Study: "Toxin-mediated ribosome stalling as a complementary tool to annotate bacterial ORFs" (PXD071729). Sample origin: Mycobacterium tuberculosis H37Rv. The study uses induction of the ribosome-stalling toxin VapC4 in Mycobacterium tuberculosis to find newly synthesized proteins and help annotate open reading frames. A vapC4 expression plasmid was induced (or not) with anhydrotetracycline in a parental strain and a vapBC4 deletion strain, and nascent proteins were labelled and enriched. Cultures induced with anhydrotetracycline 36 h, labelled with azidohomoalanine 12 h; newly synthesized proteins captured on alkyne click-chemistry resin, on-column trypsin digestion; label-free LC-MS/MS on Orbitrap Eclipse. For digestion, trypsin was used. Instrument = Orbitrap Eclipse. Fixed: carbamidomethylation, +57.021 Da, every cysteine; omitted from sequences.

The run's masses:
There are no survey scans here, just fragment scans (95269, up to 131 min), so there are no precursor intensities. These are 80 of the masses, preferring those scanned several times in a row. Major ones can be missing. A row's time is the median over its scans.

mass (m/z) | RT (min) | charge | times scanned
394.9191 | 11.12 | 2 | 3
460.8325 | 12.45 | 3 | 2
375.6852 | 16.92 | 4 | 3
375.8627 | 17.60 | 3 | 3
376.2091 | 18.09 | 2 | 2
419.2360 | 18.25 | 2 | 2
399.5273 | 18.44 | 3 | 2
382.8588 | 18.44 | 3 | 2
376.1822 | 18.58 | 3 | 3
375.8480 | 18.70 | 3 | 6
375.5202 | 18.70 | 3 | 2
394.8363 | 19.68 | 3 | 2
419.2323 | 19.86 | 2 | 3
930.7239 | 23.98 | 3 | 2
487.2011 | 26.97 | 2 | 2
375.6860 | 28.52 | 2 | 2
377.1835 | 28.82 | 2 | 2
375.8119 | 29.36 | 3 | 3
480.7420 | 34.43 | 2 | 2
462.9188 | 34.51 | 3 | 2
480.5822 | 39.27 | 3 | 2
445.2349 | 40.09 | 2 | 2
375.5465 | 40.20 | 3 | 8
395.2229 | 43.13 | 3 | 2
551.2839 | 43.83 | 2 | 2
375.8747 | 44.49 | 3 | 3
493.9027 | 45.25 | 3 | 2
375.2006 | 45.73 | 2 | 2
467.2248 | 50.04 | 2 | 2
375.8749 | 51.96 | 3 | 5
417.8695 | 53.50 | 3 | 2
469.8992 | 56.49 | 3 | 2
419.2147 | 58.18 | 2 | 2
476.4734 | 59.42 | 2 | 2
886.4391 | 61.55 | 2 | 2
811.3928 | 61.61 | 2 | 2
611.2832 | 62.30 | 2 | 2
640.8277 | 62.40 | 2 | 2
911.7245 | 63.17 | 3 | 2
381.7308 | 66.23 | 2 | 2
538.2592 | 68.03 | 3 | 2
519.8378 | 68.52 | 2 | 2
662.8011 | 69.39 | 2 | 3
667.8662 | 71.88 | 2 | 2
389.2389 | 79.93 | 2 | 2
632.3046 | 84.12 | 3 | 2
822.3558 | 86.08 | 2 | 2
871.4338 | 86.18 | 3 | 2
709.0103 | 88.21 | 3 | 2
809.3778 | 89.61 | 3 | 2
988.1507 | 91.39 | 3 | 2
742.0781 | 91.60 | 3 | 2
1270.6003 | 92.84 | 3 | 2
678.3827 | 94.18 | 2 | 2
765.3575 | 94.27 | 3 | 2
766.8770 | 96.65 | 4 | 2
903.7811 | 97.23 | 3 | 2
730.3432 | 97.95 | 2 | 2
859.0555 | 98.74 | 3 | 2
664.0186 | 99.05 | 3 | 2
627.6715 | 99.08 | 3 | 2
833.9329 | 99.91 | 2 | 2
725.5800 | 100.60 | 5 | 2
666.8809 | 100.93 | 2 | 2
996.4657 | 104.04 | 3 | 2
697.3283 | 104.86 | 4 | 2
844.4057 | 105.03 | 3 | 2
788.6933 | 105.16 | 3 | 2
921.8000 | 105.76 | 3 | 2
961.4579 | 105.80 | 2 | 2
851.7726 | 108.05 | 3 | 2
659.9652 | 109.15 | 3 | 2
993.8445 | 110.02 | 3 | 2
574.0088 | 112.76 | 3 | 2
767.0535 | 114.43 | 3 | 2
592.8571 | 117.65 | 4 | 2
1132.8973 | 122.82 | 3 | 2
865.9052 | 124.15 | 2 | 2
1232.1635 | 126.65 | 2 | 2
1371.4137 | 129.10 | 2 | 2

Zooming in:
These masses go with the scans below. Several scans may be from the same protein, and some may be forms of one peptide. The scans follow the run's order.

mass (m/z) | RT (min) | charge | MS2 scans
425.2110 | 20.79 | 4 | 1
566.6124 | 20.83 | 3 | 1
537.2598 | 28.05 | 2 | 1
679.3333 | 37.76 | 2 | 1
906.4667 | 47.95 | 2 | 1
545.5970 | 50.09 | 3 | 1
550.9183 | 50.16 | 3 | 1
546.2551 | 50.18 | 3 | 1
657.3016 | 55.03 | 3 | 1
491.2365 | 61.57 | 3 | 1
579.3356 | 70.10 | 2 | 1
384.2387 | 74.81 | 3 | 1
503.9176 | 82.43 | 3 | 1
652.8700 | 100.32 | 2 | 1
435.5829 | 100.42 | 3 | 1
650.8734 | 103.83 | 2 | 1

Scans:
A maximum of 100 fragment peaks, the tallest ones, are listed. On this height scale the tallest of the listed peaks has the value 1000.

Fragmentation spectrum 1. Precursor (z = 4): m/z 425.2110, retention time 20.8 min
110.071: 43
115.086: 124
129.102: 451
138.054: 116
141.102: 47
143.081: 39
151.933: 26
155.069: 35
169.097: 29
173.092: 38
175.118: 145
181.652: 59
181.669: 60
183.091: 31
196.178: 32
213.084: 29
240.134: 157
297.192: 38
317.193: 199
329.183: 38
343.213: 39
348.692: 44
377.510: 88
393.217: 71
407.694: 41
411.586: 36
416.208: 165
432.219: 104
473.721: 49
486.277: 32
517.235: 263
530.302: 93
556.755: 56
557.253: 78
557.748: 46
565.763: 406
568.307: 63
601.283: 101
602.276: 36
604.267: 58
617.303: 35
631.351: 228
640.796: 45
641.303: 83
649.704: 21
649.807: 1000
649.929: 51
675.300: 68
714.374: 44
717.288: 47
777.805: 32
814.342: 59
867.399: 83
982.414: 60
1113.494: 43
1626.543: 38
Peak identities:
| m/z | ion |
|---|---|
| 175.12 | y_1+ +R |
| 317.19 | y_3+ +AA |
| 432.22 | y_4+ +D |
| 604.27 | y_6+ +GD |
| 675.30 | y_7+ +A |
| 416.21 | y_8++ +R |
| 473.72 | y_9++ +D |
| 517.24 | y_10++ +S |
| 565.76 | y_11++ +P |
| 377.51 | y_11+++ |
| 601.28 | y_12++ +A |
| 649.81 | y_13++ +P |
| 143.08 | b_2+ +AA |
| 568.31 | b_6+ |
| 407.69 | y_8-NH3++ |
| 1113.49 | y_11-NH3+ |
| 556.76 | y_11-H2O++ |
| 557.25 | y_11-NH3++ |
| 640.80 | y_13-H2O++ |
| 240.13 | b_5-H2O++ |
| 115.09 | a_2+ |
| 141.10 | PA-CO internal |
| 169.10 | PA internal |
| 297.19 | KPA internal |
| 329.18 | AEK internal |
Proposed sequence: AAEKPAPSDRAGDDAAR (confident)

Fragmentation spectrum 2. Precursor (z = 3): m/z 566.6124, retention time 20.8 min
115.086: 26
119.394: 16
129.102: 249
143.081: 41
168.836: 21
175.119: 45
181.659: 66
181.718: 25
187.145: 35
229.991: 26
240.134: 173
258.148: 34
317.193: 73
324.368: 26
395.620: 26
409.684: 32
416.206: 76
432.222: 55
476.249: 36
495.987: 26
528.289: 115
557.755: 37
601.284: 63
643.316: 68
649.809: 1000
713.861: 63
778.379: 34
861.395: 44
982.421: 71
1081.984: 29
The same neutral mass as scan 1, at another charge and at about the same time. Recurring here: scan 1's b_2+, y_1+, y_3+, y_4+, y_8++, y_12++ and y_13++.
Peak identities:
| m/z | ion |
|---|---|
| 175.12 | y_1+ +R |
| 317.19 | y_3+ +AA |
| 432.22 | y_4+ +D |
| 416.21 | y_8++ |
| 601.28 | y_12++ |
| 649.81 | y_13++ +P |
| 713.86 | y_14++ +K |
| 778.38 | y_15++ +E |
| 143.08 | b_2+ +AA |
| 240.13 | b_5-H2O++ |
| 115.09 | a_2+ |
| 258.15 | EK internal |
Proposed sequence: AAEKPAPSDRAGDDAAR (confident)

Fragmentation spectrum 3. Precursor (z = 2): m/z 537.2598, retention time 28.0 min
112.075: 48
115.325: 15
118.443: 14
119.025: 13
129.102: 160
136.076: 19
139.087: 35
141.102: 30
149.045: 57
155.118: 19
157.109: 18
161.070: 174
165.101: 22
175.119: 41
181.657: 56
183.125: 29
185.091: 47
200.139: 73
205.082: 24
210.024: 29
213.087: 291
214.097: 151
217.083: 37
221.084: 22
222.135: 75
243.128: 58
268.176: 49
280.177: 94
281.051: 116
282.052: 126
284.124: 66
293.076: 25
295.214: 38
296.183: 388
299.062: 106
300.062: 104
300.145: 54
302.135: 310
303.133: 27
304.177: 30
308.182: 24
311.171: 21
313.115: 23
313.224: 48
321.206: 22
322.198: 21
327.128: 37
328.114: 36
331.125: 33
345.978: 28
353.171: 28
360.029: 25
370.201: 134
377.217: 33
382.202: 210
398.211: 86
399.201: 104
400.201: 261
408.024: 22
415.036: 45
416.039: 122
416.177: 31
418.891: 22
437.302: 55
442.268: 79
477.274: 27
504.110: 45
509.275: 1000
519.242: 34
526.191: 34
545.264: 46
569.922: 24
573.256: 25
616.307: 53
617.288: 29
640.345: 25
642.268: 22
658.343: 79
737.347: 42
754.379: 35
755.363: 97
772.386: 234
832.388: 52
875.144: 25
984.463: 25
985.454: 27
Peak identities:
| m/z | ion |
|---|---|
| 205.08 | y_2+ +DA |
| 302.14 | y_3+ +P |
| 416.18 | y_4+ +N |
| 200.14 | b_2+ +AK |
| 313.22 | b_3+ +I |
| 442.27 | b_4+ +E |
| 658.34 | b_6+ +SE |
| 772.39 | b_7+ +N |
| 984.46 | b_9+ +PD |
| 284.12 | y_3-H2O+ |
| 985.45 | y_9-NH3+ |
| 295.21 | b_3-H2O+ |
| 754.38 | b_7-H2O+ |
| 755.36 | b_7-NH3+ |
Proposed sequence: AKIESENPDA (confident)

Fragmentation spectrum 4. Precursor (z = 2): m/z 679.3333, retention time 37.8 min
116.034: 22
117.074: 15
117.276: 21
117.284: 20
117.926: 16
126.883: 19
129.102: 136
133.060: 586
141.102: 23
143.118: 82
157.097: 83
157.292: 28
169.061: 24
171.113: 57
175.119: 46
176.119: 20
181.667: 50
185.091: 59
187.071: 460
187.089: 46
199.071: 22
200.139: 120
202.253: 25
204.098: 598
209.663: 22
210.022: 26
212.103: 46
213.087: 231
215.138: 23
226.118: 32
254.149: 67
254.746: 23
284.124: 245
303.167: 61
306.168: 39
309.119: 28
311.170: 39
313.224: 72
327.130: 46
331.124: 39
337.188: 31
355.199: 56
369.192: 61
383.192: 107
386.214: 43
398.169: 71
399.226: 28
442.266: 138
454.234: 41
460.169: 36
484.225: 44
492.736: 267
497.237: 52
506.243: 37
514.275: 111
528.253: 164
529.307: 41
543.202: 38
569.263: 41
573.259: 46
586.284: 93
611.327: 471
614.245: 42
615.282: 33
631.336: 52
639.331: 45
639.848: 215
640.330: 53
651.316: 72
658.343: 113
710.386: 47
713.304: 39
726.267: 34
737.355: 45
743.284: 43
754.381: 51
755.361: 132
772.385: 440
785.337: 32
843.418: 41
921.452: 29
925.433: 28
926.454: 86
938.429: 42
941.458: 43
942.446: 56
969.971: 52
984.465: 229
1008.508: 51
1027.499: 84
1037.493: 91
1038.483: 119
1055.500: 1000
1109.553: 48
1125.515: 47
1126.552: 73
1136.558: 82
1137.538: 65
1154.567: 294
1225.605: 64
Compared with scan 3, this peptide measures about 284.15 Da heavier. The peaks in common include that scan's b_2+, b_3+, b_4+, b_6+, b_7+ and b_9+. Moved by the same mass: that scan's y_3+ to 586.28 (y_6+ here).
Peak identities:
| m/z | ion |
|---|---|
| 133.06 | y_1+ +N |
| 204.10 | y_2+ +A |
| 303.17 | y_3+ +V |
| 586.28 | y_6+ +PDA |
| 200.14 | b_2+ +AK |
| 313.22 | b_3+ +I |
| 442.27 | b_4+ +E |
| 658.34 | b_6+ +SE |
| 772.39 | b_7+ +N |
| 984.47 | b_9+ +PD |
| 492.74 | b_9++ |
| 1055.50 | b_10+ +A |
| 528.25 | b_10++ |
| 1154.57 | b_11+ +V |
| 1225.61 | b_12+ +A |
| 116.03 | y_1-NH3+ |
| 187.07 | y_2-NH3+ |
| 569.26 | y_6-NH3+ |
| 640.33 | b_6-H2O+ |
| 754.38 | b_7-H2O+ |
| 755.36 | b_7-NH3+ |
| 484.23 | b_9-NH3++ |
| 1037.49 | b_10-H2O+ |
| 1038.48 | b_10-NH3+ |
| 1136.56 | b_11-H2O+ |
| 1137.54 | b_11-NH3+ |
| 143.12 | AV-CO internal |
| 171.11 | AV internal |
| 185.09 | PD-CO internal |
| 212.10 | NP internal |
| 213.09 | PD internal |
| 284.12 | PDA internal |
| 327.13 | NPD internal |
| 331.12 | SEN internal |
| 383.19 | PDAV internal |
| 398.17 | NPDA internal |
| 460.17 | ESEN internal |
Proposed sequence: AKIESENPDAVAN (confident)

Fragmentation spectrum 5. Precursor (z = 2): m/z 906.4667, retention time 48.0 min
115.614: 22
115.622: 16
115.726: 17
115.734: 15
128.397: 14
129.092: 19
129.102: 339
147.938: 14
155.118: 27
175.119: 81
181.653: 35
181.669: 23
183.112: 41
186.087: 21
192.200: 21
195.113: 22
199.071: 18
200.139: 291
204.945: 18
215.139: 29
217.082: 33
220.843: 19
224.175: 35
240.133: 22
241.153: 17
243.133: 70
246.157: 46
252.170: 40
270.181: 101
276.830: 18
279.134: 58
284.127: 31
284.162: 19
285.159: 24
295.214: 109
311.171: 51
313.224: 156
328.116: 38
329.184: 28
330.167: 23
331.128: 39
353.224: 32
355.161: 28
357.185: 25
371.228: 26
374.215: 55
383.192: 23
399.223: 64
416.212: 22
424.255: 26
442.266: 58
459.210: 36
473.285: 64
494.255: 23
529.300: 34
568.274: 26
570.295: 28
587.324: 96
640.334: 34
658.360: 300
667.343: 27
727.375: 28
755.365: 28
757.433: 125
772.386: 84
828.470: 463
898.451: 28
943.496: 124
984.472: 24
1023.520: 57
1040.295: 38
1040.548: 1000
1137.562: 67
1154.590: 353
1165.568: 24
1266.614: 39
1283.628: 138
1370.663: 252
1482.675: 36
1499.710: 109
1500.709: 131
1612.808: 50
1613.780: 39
Compared with scan 4, this peptide measures about 454.27 Da heavier. Recurring here: that scan's b_2+, b_3+, b_4+, b_7+ and b_9+. Shifted by that mass: that scan's y_1+ to 587.32 (y_5+ here), y_2+ to 658.36 (y_6+ here), y_3+ to 757.43 (y_7+ here), y_6+ to 1040.55 (y_10+ here).
Peak identities:
| m/z | ion |
|---|---|
| 175.12 | y_1+ +R |
| 246.16 | y_2+ +A |
| 374.22 | y_3+ +Q |
| 473.29 | y_4+ +V |
| 587.32 | y_5+ +N |
| 658.36 | y_6+ +A |
| 757.43 | y_7+ +V |
| 828.47 | y_8+ +A |
| 943.50 | y_9+ +D |
| 1040.55 | y_10+ +P |
| 1283.63 | y_12+ +EN |
| 1370.66 | y_13+ +S |
| 1499.71 | y_14+ +E |
| 1612.81 | y_15+ +I |
| 200.14 | b_2+ +AK |
| 313.22 | b_3+ +I |
| 442.27 | b_4+ +E |
| 529.30 | b_5+ +S |
| 772.39 | b_7+ +EN |
| 984.47 | b_9+ +PD |
| 357.19 | y_3-NH3+ |
| 570.30 | y_5-NH3+ |
| 1023.52 | y_10-NH3+ |
| 1266.61 | y_12-NH3+ |
| 1482.68 | y_14-NH3+ |
| 183.11 | b_2-NH3+ |
| 295.21 | b_3-H2O+ |
| 424.26 | b_4-H2O+ |
| 640.33 | b_6-H2O+ |
| 755.37 | b_7-NH3+ |
| 186.09 | AN internal |
| 199.07 | ES-H2O internal |
| 215.14 | IE-CO internal |
| 217.08 | ES internal |
| 243.13 | IE internal |
| 284.13 | PDA internal |
| 285.16 | VAN internal |
| 330.17 | IES internal |
| 371.23 | KIE internal |
| 383.19 | PDAV internal |
| 459.21 | IESE internal |
| 568.27 | PDAVAN internal |
| 1500.71 | y_14+ isotope |
Proposed sequence: AKIESENPDAVANVQAR (confident)

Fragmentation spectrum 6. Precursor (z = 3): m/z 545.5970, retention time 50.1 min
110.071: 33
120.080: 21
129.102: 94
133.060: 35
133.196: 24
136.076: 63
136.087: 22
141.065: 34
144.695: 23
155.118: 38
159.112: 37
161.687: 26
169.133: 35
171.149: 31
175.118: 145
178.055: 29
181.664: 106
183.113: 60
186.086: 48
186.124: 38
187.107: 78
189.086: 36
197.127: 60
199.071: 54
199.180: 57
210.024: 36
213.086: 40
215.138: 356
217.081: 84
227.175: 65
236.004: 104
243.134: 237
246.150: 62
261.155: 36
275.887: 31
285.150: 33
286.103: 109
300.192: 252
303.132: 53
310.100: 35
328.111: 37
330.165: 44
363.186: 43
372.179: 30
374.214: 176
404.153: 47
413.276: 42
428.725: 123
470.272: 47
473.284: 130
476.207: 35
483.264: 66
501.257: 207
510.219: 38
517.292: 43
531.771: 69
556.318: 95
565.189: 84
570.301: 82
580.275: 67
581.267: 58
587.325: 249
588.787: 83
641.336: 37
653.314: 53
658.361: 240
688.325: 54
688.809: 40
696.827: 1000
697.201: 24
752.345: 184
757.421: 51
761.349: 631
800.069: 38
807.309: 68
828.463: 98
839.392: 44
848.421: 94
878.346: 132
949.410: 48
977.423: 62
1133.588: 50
Relative to scan 5, the neutral mass is about 177.15 Da lighter. Shared peaks include scan 5's y_1+, y_3+, y_4+, y_5+, y_6+, y_7+ and y_8+. Moved by the same mass: scan 5's b_9+ to 807.31 (b_7+ here).
Peak identities:
| m/z | ion |
|---|---|
| 175.12 | y_1+ +R |
| 374.21 | y_3+ +QA |
| 473.28 | y_4+ +V |
| 587.33 | y_5+ +N |
| 658.36 | y_6+ +A |
| 757.42 | y_7+ +V |
| 828.46 | y_8+ +A |
| 531.77 | y_10++ +PD(+21.98) |
| 588.79 | y_11++ +N |
| 653.31 | y_12++ +E |
| 696.83 | y_13++ +S |
| 761.35 | y_14++ +E |
| 243.13 | b_2+ +IE |
| 330.17 | b_3+ +S |
| 807.31 | b_7+ |
| 878.35 | b_8+ +A |
| 977.42 | b_9+ +V |
| 570.30 | y_5-NH3+ |
| 641.34 | y_6-NH3+ |
| 580.28 | y_11-NH3++ |
| 688.33 | y_13-NH3++ |
| 752.35 | y_14-H2O++ |
| 215.14 | a_2+ |
| 186.09 | AN internal |
| 189.09 | ES-CO internal |
| 199.07 | ES-H2O internal |
| 217.08 | ES internal |
Proposed sequence: IESENPDAVANVQAR with a sodium ion in place of a proton (+21.982 Da) (unlocalised) (probable)

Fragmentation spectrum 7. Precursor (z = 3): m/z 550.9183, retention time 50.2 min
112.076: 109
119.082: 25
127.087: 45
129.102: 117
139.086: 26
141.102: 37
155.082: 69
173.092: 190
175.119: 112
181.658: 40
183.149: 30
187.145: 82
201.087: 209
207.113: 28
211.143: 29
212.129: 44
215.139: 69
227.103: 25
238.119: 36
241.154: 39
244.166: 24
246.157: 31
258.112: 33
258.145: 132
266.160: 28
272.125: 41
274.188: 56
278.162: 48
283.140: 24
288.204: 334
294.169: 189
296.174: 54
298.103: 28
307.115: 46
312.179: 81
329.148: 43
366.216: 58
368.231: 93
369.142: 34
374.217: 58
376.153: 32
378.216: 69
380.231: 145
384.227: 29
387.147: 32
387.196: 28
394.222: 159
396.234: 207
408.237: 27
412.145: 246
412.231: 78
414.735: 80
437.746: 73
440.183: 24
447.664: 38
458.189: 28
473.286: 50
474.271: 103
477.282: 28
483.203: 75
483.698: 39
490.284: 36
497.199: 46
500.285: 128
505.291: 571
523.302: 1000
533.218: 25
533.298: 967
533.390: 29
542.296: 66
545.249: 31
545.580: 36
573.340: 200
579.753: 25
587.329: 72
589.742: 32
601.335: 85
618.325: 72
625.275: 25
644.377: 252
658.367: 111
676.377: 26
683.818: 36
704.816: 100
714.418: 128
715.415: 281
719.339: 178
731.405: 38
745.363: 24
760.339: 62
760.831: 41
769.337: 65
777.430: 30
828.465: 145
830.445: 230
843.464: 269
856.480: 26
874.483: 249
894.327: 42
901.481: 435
Peak identities:
| m/z | ion |
|---|---|
| 175.12 | y_1+ +R |
| 246.16 | y_2+ +A |
| 374.22 | y_3+ +Q |
| 473.29 | y_4+ +V |
| 587.33 | y_5+ +N |
| 294.17 | y_5++ |
| 658.37 | y_6+ +A |
| 828.47 | y_8+ +AV |
| 414.74 | y_8++ |
| 704.82 | y_13++ |
| 769.34 | y_14++ +E |
| 894.33 | b_8+ |
| 760.34 | y_14-H2O++ |
| 760.83 | y_14-NH3++ |
| 215.14 | a_2+ |
| 545.25 | p-NH3+++ |
| 545.58 | p-NH3+++ isotope |
Proposed sequence: IESENPDAVANVQAR plus a calcium ion in place of two protons (+37.947 Da), site not determined (possible)

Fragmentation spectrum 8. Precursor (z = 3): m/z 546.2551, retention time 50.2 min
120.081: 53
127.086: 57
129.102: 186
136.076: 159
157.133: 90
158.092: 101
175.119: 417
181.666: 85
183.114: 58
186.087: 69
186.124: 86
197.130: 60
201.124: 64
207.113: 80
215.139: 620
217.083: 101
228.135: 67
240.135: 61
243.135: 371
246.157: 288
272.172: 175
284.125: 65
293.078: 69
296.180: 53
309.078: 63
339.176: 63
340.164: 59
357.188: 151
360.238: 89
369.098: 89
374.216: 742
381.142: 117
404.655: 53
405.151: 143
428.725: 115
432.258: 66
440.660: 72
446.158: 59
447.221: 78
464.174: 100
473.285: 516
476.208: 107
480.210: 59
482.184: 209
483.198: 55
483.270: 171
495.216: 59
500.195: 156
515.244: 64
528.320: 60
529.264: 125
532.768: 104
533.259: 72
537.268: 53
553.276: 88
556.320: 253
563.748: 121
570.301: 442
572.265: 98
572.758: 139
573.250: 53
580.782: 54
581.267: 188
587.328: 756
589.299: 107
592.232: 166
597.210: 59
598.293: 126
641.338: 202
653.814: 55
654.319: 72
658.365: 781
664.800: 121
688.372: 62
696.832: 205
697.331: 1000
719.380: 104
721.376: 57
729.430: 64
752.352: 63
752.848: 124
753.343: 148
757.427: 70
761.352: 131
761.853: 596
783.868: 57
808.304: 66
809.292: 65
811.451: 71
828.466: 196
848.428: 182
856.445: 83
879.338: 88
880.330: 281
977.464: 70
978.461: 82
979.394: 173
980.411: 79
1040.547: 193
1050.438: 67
Relative to scan 6, this peptide measures about 1.97 Da heavier. Shared peaks include that scan's b_2+, y_1+, y_3+, y_4+, y_5+, y_6+, y_7+ and y_8+. Shifted by that mass: scan 6's b_7+ to 809.29, b_8+ to 880.33, b_9+ to 979.39.
Peak identities:
| m/z | ion |
|---|---|
| 175.12 | y_1+ +R |
| 246.16 | y_2+ +A |
| 374.22 | y_3+ +Q |
| 473.29 | y_4+ +V |
| 587.33 | y_5+ +N |
| 658.37 | y_6+ +A |
| 757.43 | y_7+ +V |
| 828.47 | y_8+ +A |
| 1040.55 | y_10+ +PD |
| 243.14 | b_2+ +IE |
| 597.21 | b_5+ +SE(+23.96)N |
| 809.29 | b_7+ +PD |
| 880.33 | b_8+ +A |
| 979.39 | b_9+ +V |
| 1050.44 | b_10+ +A |
| 158.09 | y_1-NH3+ |
| 357.19 | y_3-NH3+ |
| 570.30 | y_5-NH3+ |
| 641.34 | y_6-NH3+ |
| 811.45 | y_8-NH3+ |
| 215.14 | a_2+ |
| 186.09 | AN internal |
| 217.08 | ES internal |
| 228.14 | VQ internal |
| 284.13 | PDA internal |
Proposed sequence: IESENPDAVANVQAR and an aluminium ion in place of three protons (+23.958 Da), position not fixed by the fragments (probable)

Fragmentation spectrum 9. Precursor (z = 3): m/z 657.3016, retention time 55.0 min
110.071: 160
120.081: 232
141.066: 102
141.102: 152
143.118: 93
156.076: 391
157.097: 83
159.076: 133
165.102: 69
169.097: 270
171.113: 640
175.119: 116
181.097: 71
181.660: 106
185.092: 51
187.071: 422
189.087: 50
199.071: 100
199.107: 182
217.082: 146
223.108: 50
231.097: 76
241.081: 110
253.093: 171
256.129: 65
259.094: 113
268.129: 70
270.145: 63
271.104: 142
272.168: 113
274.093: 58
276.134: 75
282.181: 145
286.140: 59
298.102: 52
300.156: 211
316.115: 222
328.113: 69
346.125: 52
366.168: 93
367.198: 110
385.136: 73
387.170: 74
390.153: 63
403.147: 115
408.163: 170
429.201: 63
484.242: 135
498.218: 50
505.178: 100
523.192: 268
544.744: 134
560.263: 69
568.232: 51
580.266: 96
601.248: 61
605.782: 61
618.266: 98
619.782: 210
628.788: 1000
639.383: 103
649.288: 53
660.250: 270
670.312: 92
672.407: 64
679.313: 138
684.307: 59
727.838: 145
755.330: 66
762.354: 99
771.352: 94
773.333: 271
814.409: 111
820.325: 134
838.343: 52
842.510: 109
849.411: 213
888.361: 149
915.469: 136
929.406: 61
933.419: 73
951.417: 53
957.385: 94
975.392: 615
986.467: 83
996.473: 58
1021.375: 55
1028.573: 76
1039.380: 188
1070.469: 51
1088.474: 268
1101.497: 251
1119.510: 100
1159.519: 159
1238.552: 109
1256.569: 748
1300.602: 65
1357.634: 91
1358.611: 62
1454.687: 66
Peak identities:
| m/z | ion |
|---|---|
| 156.08 | y_1+ +H |
| 271.10 | y_2+ +D |
| 408.16 | y_3+ +H |
| 523.19 | y_4+ +D |
| 660.25 | y_5+ +H |
| 773.33 | y_6+ +L |
| 387.17 | y_6++ |
| 888.36 | y_7+ +D |
| 975.39 | y_8+ +S |
| 1088.47 | y_9+ +I |
| 544.74 | y_9++ |
| 1159.52 | y_10+ +A |
| 580.27 | y_10++ |
| 1256.57 | y_11+ +P |
| 628.79 | y_11++ |
| 1357.63 | y_12+ +T |
| 679.31 | y_12++ |
| 1454.69 | y_13+ +P |
| 727.84 | y_13++ |
| 771.35 | y_14++ +S |
| 171.11 | b_2+ +IG |
| 300.16 | b_3+ +E |
| 429.20 | b_4+ +E |
| 253.09 | y_2-H2O+ |
| 390.15 | y_3-H2O+ |
| 505.18 | y_4-H2O+ |
| 755.33 | y_6-H2O+ |
| 957.39 | y_8-H2O+ |
| 1070.47 | y_9-H2O+ |
| 1238.55 | y_11-H2O+ |
| 619.78 | y_11-H2O++ |
| 670.31 | y_12-H2O++ |
| 762.35 | y_14-H2O++ |
| 498.22 | b_5-H2O+ |
| 143.12 | a_2+ |
| 141.10 | PA-CO internal |
| 157.10 | SP-CO internal |
| 159.08 | GE-CO internal |
| 169.10 | PA internal |
| 181.10 | PT-H2O internal |
| 185.09 | SP internal |
| 187.07 | GE internal |
| 189.09 | ES-CO internal |
| 199.07 | ES-H2O internal |
| 199.11 | PT internal |
| 217.08 | ES internal |
| 231.10 | EE-CO internal |
| 241.08 | EE-H2O internal |
| 259.09 | EE internal |
| 268.13 | SPT-H2O internal |
| 270.15 | TPA internal |
| 282.18 | PAI internal |
| 286.14 | SPT internal |
| 298.10 | GEE-H2O internal |
| 316.12 | GEE internal |
| 328.11 | EES-H2O internal |
| 346.13 | EES internal |
| 367.20 | PTPA internal |
| 403.15 | GEES internal |
| 484.24 | PAISD internal |
| 110.07 | immonium H |
Proposed sequence: IGEESPTPAISDLHDHDH (confident)

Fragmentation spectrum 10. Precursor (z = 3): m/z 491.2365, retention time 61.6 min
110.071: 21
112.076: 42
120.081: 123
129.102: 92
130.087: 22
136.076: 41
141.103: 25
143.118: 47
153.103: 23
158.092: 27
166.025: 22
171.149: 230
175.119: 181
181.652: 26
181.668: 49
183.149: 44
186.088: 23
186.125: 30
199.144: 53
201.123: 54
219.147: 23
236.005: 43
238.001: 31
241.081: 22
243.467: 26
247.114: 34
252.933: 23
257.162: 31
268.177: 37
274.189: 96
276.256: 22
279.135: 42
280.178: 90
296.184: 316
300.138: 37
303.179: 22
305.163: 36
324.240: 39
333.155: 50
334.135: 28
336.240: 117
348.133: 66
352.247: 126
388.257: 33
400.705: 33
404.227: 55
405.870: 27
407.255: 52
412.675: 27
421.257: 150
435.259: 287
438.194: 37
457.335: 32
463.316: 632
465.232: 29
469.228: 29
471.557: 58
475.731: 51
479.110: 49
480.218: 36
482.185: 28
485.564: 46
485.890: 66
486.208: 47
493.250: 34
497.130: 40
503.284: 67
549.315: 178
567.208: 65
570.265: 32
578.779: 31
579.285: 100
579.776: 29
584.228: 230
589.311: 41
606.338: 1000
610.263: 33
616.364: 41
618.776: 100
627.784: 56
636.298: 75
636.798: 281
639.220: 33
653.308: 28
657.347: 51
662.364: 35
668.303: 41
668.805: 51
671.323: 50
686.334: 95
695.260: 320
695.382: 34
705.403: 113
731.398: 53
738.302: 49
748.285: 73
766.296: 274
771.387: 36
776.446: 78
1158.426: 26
Peak identities: -
Proposed sequence: no confident match
Part of the spectrum fits: GKPMAADADLDGLAK/3 at m/z 491.59, with b_2+ 186.13, y_4+ 388.26, y_5+ 503.28, y_6+ 616.36, b_7+ 671.32, y_7+ 731.40

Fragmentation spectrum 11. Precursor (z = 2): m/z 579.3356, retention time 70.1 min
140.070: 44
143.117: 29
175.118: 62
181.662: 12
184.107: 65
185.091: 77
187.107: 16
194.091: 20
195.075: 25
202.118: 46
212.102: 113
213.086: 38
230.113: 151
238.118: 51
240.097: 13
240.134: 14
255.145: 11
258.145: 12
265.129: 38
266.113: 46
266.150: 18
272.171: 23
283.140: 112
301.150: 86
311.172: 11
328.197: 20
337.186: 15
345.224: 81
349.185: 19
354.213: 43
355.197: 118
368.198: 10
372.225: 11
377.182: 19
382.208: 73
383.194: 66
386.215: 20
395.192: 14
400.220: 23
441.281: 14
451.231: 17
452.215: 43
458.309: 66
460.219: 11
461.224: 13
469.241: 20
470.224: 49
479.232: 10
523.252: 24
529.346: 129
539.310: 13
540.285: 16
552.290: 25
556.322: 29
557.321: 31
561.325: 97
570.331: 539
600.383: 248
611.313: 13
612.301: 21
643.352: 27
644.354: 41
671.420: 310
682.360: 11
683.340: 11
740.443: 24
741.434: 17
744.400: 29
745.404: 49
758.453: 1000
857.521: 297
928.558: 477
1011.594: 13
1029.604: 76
Peak identities:
| m/z | ion |
|---|---|
| 175.12 | y_1+ +R |
| 345.22 | y_3+ +GL |
| 458.31 | y_4+ +L |
| 529.35 | y_5+ +A |
| 600.38 | y_6+ +A |
| 671.42 | y_7+ +A |
| 758.45 | y_8+ +S |
| 857.52 | y_9+ +V |
| 928.56 | y_10+ +A |
| 1029.60 | y_11+ +T |
| 230.11 | b_2+ +QT |
| 301.15 | b_3+ +A |
| 400.22 | b_4+ +V |
| 328.20 | y_3-NH3+ |
| 441.28 | y_4-NH3+ |
| 740.44 | y_8-H2O+ |
| 1011.59 | y_11-H2O+ |
| 212.10 | b_2-H2O+ |
| 213.09 | b_2-NH3+ |
| 283.14 | b_3-H2O+ |
| 382.21 | b_4-H2O+ |
| 383.19 | b_4-NH3+ |
| 469.24 | b_5-H2O+ |
| 470.22 | b_5-NH3+ |
| 611.31 | b_7-H2O+ |
| 612.30 | b_7-NH3+ |
| 683.34 | b_8-NH3+ |
| 202.12 | a_2+ |
| 372.23 | a_4+ |
| 570.33 | p-H2O++ |
| 187.11 | VS internal |
| 240.13 | AVS-H2O internal |
| 258.15 | AVS internal |
Proposed sequence: QTAVSAAALGLR (confident)

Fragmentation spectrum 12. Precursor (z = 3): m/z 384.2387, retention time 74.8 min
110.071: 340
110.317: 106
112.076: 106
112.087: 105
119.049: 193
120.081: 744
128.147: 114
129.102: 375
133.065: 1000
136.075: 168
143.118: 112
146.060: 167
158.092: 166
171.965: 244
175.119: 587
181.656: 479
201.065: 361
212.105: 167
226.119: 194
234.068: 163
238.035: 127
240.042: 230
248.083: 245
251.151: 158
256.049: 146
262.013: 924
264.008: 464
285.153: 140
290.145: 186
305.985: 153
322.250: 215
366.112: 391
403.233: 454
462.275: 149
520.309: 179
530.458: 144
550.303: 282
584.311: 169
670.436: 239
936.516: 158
Peak identities: -
Proposed sequence: unidentified

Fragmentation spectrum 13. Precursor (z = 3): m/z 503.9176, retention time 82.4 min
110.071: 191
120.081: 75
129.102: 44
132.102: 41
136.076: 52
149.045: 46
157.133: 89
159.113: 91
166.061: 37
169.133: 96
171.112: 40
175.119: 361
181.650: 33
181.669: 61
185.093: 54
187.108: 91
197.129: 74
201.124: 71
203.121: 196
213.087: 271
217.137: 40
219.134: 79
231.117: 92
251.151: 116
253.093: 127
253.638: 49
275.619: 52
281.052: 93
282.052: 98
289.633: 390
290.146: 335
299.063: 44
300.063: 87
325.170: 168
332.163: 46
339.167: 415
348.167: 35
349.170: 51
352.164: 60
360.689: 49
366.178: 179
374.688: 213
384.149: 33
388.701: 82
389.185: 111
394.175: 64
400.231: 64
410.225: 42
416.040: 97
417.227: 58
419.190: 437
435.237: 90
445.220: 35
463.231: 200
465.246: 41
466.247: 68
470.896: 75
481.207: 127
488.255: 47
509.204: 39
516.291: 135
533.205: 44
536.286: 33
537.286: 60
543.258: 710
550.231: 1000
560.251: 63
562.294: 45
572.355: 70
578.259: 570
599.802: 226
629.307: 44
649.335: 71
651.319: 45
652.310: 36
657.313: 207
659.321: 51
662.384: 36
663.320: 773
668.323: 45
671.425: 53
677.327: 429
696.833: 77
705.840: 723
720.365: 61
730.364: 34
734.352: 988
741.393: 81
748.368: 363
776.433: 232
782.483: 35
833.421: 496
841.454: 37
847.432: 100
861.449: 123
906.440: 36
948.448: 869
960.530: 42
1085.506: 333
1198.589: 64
Peak identities:
| m/z | ion |
|---|---|
| 175.12 | y_1+ +R |
| 290.15 | y_2+ +D |
| 419.19 | y_3+ +E |
| 550.23 | y_4+ +M |
| 275.62 | y_4++ |
| 663.32 | y_5+ +L |
| 332.16 | y_5++ |
| 734.35 | y_6+ +A |
| 833.42 | y_7+ +V |
| 948.45 | y_8+ +D |
| 1085.51 | y_9+ +H |
| 543.26 | y_9++ |
| 1198.59 | y_10+ +I |
| 599.80 | y_10++ |
| 657.31 | y_11++ +D |
| 705.84 | y_12++ +P |
| 470.90 | y_12+++ |
| 197.13 | b_2+ +VP |
| 562.29 | b_5+ +DIH |
| 677.33 | b_6+ +D |
| 339.17 | b_6++ |
| 388.70 | b_7++ +V |
| 847.43 | b_8+ +A |
| 668.32 | b_12++ |
| 533.21 | y_4-NH3+ |
| 696.83 | y_12-H2O++ |
| 659.32 | b_6-H2O+ |
| 169.13 | a_2+ |
| 649.34 | a_6+ |
| 171.11 | VA internal |
| 185.09 | PD-CO internal |
| 213.09 | PD internal |
| 251.15 | IH internal |
| 253.09 | HD internal |
| 352.16 | HDV internal |
| 366.18 | DIH internal |
| 463.23 | PDIH internal |
| 465.25 | IHDV internal |
| 481.21 | DIHD internal |
| 578.26 | PDIHD internal |
| 110.07 | immonium H |
Proposed sequence: VPDIHDVALMEDR (confident)

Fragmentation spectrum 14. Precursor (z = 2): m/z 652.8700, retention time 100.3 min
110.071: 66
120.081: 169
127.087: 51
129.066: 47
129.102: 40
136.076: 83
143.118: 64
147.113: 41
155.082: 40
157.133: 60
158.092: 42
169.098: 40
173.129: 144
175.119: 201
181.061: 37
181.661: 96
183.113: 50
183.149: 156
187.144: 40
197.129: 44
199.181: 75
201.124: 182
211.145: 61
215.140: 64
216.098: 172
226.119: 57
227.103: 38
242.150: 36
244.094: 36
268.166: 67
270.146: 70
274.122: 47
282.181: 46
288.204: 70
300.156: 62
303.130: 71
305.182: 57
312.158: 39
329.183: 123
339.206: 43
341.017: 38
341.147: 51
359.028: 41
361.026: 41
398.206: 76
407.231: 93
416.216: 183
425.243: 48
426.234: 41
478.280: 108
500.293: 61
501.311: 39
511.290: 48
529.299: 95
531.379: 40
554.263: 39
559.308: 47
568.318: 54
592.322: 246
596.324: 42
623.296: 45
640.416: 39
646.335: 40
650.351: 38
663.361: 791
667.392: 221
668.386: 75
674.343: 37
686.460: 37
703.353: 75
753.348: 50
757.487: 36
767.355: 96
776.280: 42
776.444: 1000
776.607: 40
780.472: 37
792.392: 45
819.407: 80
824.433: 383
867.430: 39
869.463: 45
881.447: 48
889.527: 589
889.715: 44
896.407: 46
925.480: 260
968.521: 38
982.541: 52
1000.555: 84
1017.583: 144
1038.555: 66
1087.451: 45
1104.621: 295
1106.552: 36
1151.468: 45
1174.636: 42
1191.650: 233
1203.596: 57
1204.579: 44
Peak identities:
| m/z | ion |
|---|---|
| 175.12 | y_1+ +R |
| 288.20 | y_2+ +L |
| 478.28 | y_3+ +W(+3.99) |
| 592.32 | y_4+ +N |
| 663.36 | y_5+ +A |
| 776.44 | y_6+ +L |
| 889.53 | y_7+ +L |
| 1017.58 | y_8+ +Q |
| 1104.62 | y_9+ +S |
| 1191.65 | y_10+ +S |
| 596.32 | y_10++ |
| 201.12 | b_2+ +IS |
| 416.22 | b_4+ +SQ |
| 529.30 | b_5+ +L |
| 158.09 | y_1-NH3+ |
| 646.34 | y_5-NH3+ |
| 1000.56 | y_8-NH3+ |
| 183.11 | b_2-H2O+ |
| 270.15 | b_3-H2O+ |
| 398.21 | b_4-H2O+ |
| 511.29 | b_5-H2O+ |
| 173.13 | a_2+ |
| 216.10 | SQ internal |
| 242.15 | QL internal |
| 303.13 | SSQ internal |
| 329.18 | SQL internal |
Proposed sequence: ISSQLLANW(+3.99)LR (probable)

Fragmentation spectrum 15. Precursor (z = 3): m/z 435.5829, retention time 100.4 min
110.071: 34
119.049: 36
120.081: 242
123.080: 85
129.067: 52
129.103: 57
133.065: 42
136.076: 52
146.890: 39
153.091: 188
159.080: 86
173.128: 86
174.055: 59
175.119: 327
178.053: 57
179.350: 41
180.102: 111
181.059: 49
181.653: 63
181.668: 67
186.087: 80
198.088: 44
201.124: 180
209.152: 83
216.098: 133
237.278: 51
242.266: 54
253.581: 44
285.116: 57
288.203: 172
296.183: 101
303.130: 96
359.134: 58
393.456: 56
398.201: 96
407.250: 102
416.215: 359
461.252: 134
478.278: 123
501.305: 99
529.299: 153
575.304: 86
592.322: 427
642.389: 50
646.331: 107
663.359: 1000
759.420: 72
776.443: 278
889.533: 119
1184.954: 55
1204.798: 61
Same neutral mass as scan 14, in a different charge state and at about the same time. Recurring here: that scan's b_5+, y_1+, y_2+, y_3+, y_4+, y_5+, y_6+ and y_7+.
Peak identities:
| m/z | ion |
|---|---|
| 175.12 | y_1+ +R |
| 288.20 | y_2+ +L |
| 478.28 | y_3+ +W(+3.99) |
| 592.32 | y_4+ +N |
| 663.36 | y_5+ +A |
| 776.44 | y_6+ +L |
| 889.53 | y_7+ +L |
| 201.12 | b_2+ +IS |
| 416.22 | b_4+ +SQ |
| 529.30 | b_5+ +L |
| 642.39 | b_6+ +L |
| 461.25 | y_3-NH3+ |
| 646.33 | y_5-NH3+ |
| 759.42 | y_6-NH3+ |
| 398.20 | b_4-H2O+ |
| 173.13 | a_2+ |
| 501.31 | a_5+ |
| 186.09 | AN internal |
| 198.09 | SQ-H2O internal |
| 216.10 | SQ internal |
| 303.13 | SSQ internal |
Proposed sequence: ISSQLLANW(+3.99)LR (probable)

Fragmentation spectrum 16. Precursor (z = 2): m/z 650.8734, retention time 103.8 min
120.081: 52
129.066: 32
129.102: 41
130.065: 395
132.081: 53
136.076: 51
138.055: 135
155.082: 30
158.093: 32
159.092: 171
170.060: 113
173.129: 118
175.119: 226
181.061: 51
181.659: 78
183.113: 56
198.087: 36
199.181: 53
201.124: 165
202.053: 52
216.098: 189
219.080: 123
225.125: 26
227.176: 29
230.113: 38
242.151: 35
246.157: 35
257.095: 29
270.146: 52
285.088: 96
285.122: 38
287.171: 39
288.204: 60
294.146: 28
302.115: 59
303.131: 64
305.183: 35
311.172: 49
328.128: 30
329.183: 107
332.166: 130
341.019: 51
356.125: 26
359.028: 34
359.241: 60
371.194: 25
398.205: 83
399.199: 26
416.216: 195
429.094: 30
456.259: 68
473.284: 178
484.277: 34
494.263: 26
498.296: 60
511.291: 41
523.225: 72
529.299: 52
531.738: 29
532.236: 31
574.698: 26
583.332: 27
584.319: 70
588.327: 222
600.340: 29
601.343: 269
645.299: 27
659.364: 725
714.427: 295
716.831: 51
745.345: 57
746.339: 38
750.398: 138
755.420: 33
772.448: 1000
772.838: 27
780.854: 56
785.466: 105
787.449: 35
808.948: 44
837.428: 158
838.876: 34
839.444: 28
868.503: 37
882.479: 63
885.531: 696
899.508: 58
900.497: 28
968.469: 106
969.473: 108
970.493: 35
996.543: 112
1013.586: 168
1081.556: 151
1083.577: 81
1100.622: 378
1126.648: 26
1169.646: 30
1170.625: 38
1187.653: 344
Relative to scan 14, this peptide measures about 3.99 Da lighter. The peaks in common include that scan's b_2+, b_4+, b_5+, y_1+ and y_2+. Moved by the same mass: that scan's y_4+ to 588.33, y_5+ to 659.36, y_6+ to 772.45, y_7+ to 885.53, y_8+ to 1013.59.
Peak identities:
| m/z | ion |
|---|---|
| 175.12 | y_1+ +R |
| 288.20 | y_2+ +L |
| 588.33 | y_4+ +NW |
| 659.36 | y_5+ +A |
| 772.45 | y_6+ +L |
| 885.53 | y_7+ +L |
| 1013.59 | y_8+ +Q |
| 1100.62 | y_9+ +S |
| 1187.65 | y_10+ +S |
| 201.12 | b_2+ +IS |
| 416.22 | b_4+ +SQ |
| 529.30 | b_5+ +L |
| 158.09 | y_1-NH3+ |
| 755.42 | y_6-NH3+ |
| 868.50 | y_7-NH3+ |
| 1169.65 | y_10-H2O+ |
| 1170.63 | y_10-NH3+ |
| 183.11 | b_2-H2O+ |
| 270.15 | b_3-H2O+ |
| 398.21 | b_4-H2O+ |
| 511.29 | b_5-H2O+ |
| 173.13 | a_2+ |
| 198.09 | SQ-H2O internal |
| 199.18 | LL-CO internal |
| 216.10 | SQ internal |
| 227.18 | LL internal |
| 242.15 | QL internal |
| 285.12 | SSQ-H2O internal |
| 303.13 | SSQ internal |
| 311.17 | SQL-H2O internal |
| 329.18 | SQL internal |
| 159.09 | immonium W |
Proposed sequence: ISSQLLANWLR (confident)
Probably co-isolated: AM(+15.99)LMSPMSFLR/2 at m/z 650.32, with b_2+ 219.08, b_3+ 332.17, y_6+ 750.40, y_7+ 837.43, y_8+ 968.47, y_9+ 1081.56

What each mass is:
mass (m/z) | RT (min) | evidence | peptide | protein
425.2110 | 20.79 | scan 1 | AAEKPAPSDRAGDDAAR | glcB
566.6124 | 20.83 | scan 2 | AAEKPAPSDRAGDDAAR | glcB
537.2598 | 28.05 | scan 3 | AKIESENPDA | acpM
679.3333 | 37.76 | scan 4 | AKIESENPDAVAN | acpM
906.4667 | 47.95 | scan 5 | AKIESENPDAVANVQAR | acpM
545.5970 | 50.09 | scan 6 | IESENPDAVANVQAR with a sodium ion in place of a proton (+21.982 Da); the site is not settled | acpM
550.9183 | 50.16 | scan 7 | IESENPDAVANVQAR with a calcium ion in place of two protons (+37.947 Da); the site is not settled (only a guess) | acpM, if the peptide is right
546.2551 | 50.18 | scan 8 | IESENPDAVANVQAR with an aluminium ion in place of three protons (+23.958 Da) (unlocalised) | acpM
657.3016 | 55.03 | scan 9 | IGEESPTPAISDLHDHDH | Conserved protein (P96874)
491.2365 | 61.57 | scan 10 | unlabelled | -
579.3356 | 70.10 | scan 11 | QTAVSAAALGLR | Conserved protein (P96874)
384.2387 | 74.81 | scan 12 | unlabelled | -
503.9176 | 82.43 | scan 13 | VPDIHDVALMEDR | glcB
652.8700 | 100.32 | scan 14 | ISSQLLANW(+3.99)LR | glcB
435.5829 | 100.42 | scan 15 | ISSQLLANW(+3.99)LR | glcB
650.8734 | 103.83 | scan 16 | ISSQLLANWLR | glcB

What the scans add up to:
- Scans 1, 2, 13, 14, 15 and 16: 3 peptides of Malate synthase G (glcB, P9WK17). These scans cover residues 622-634, 639-649 and 725-741 of its 741 residues.
- Scans 3, 4, 5, 6 and 8: 4 peptides of Meromycolate extension acyl carrier protein (acpM, P9WQF3). These scans cover residues 93-109 of its 115 residues. Scan 7 may belong here too.
- Scans 9 and 11: 2 peptides of Conserved protein (Rv3269, P96874). These scans cover residues 38-49 and 76-93 of its 93 residues.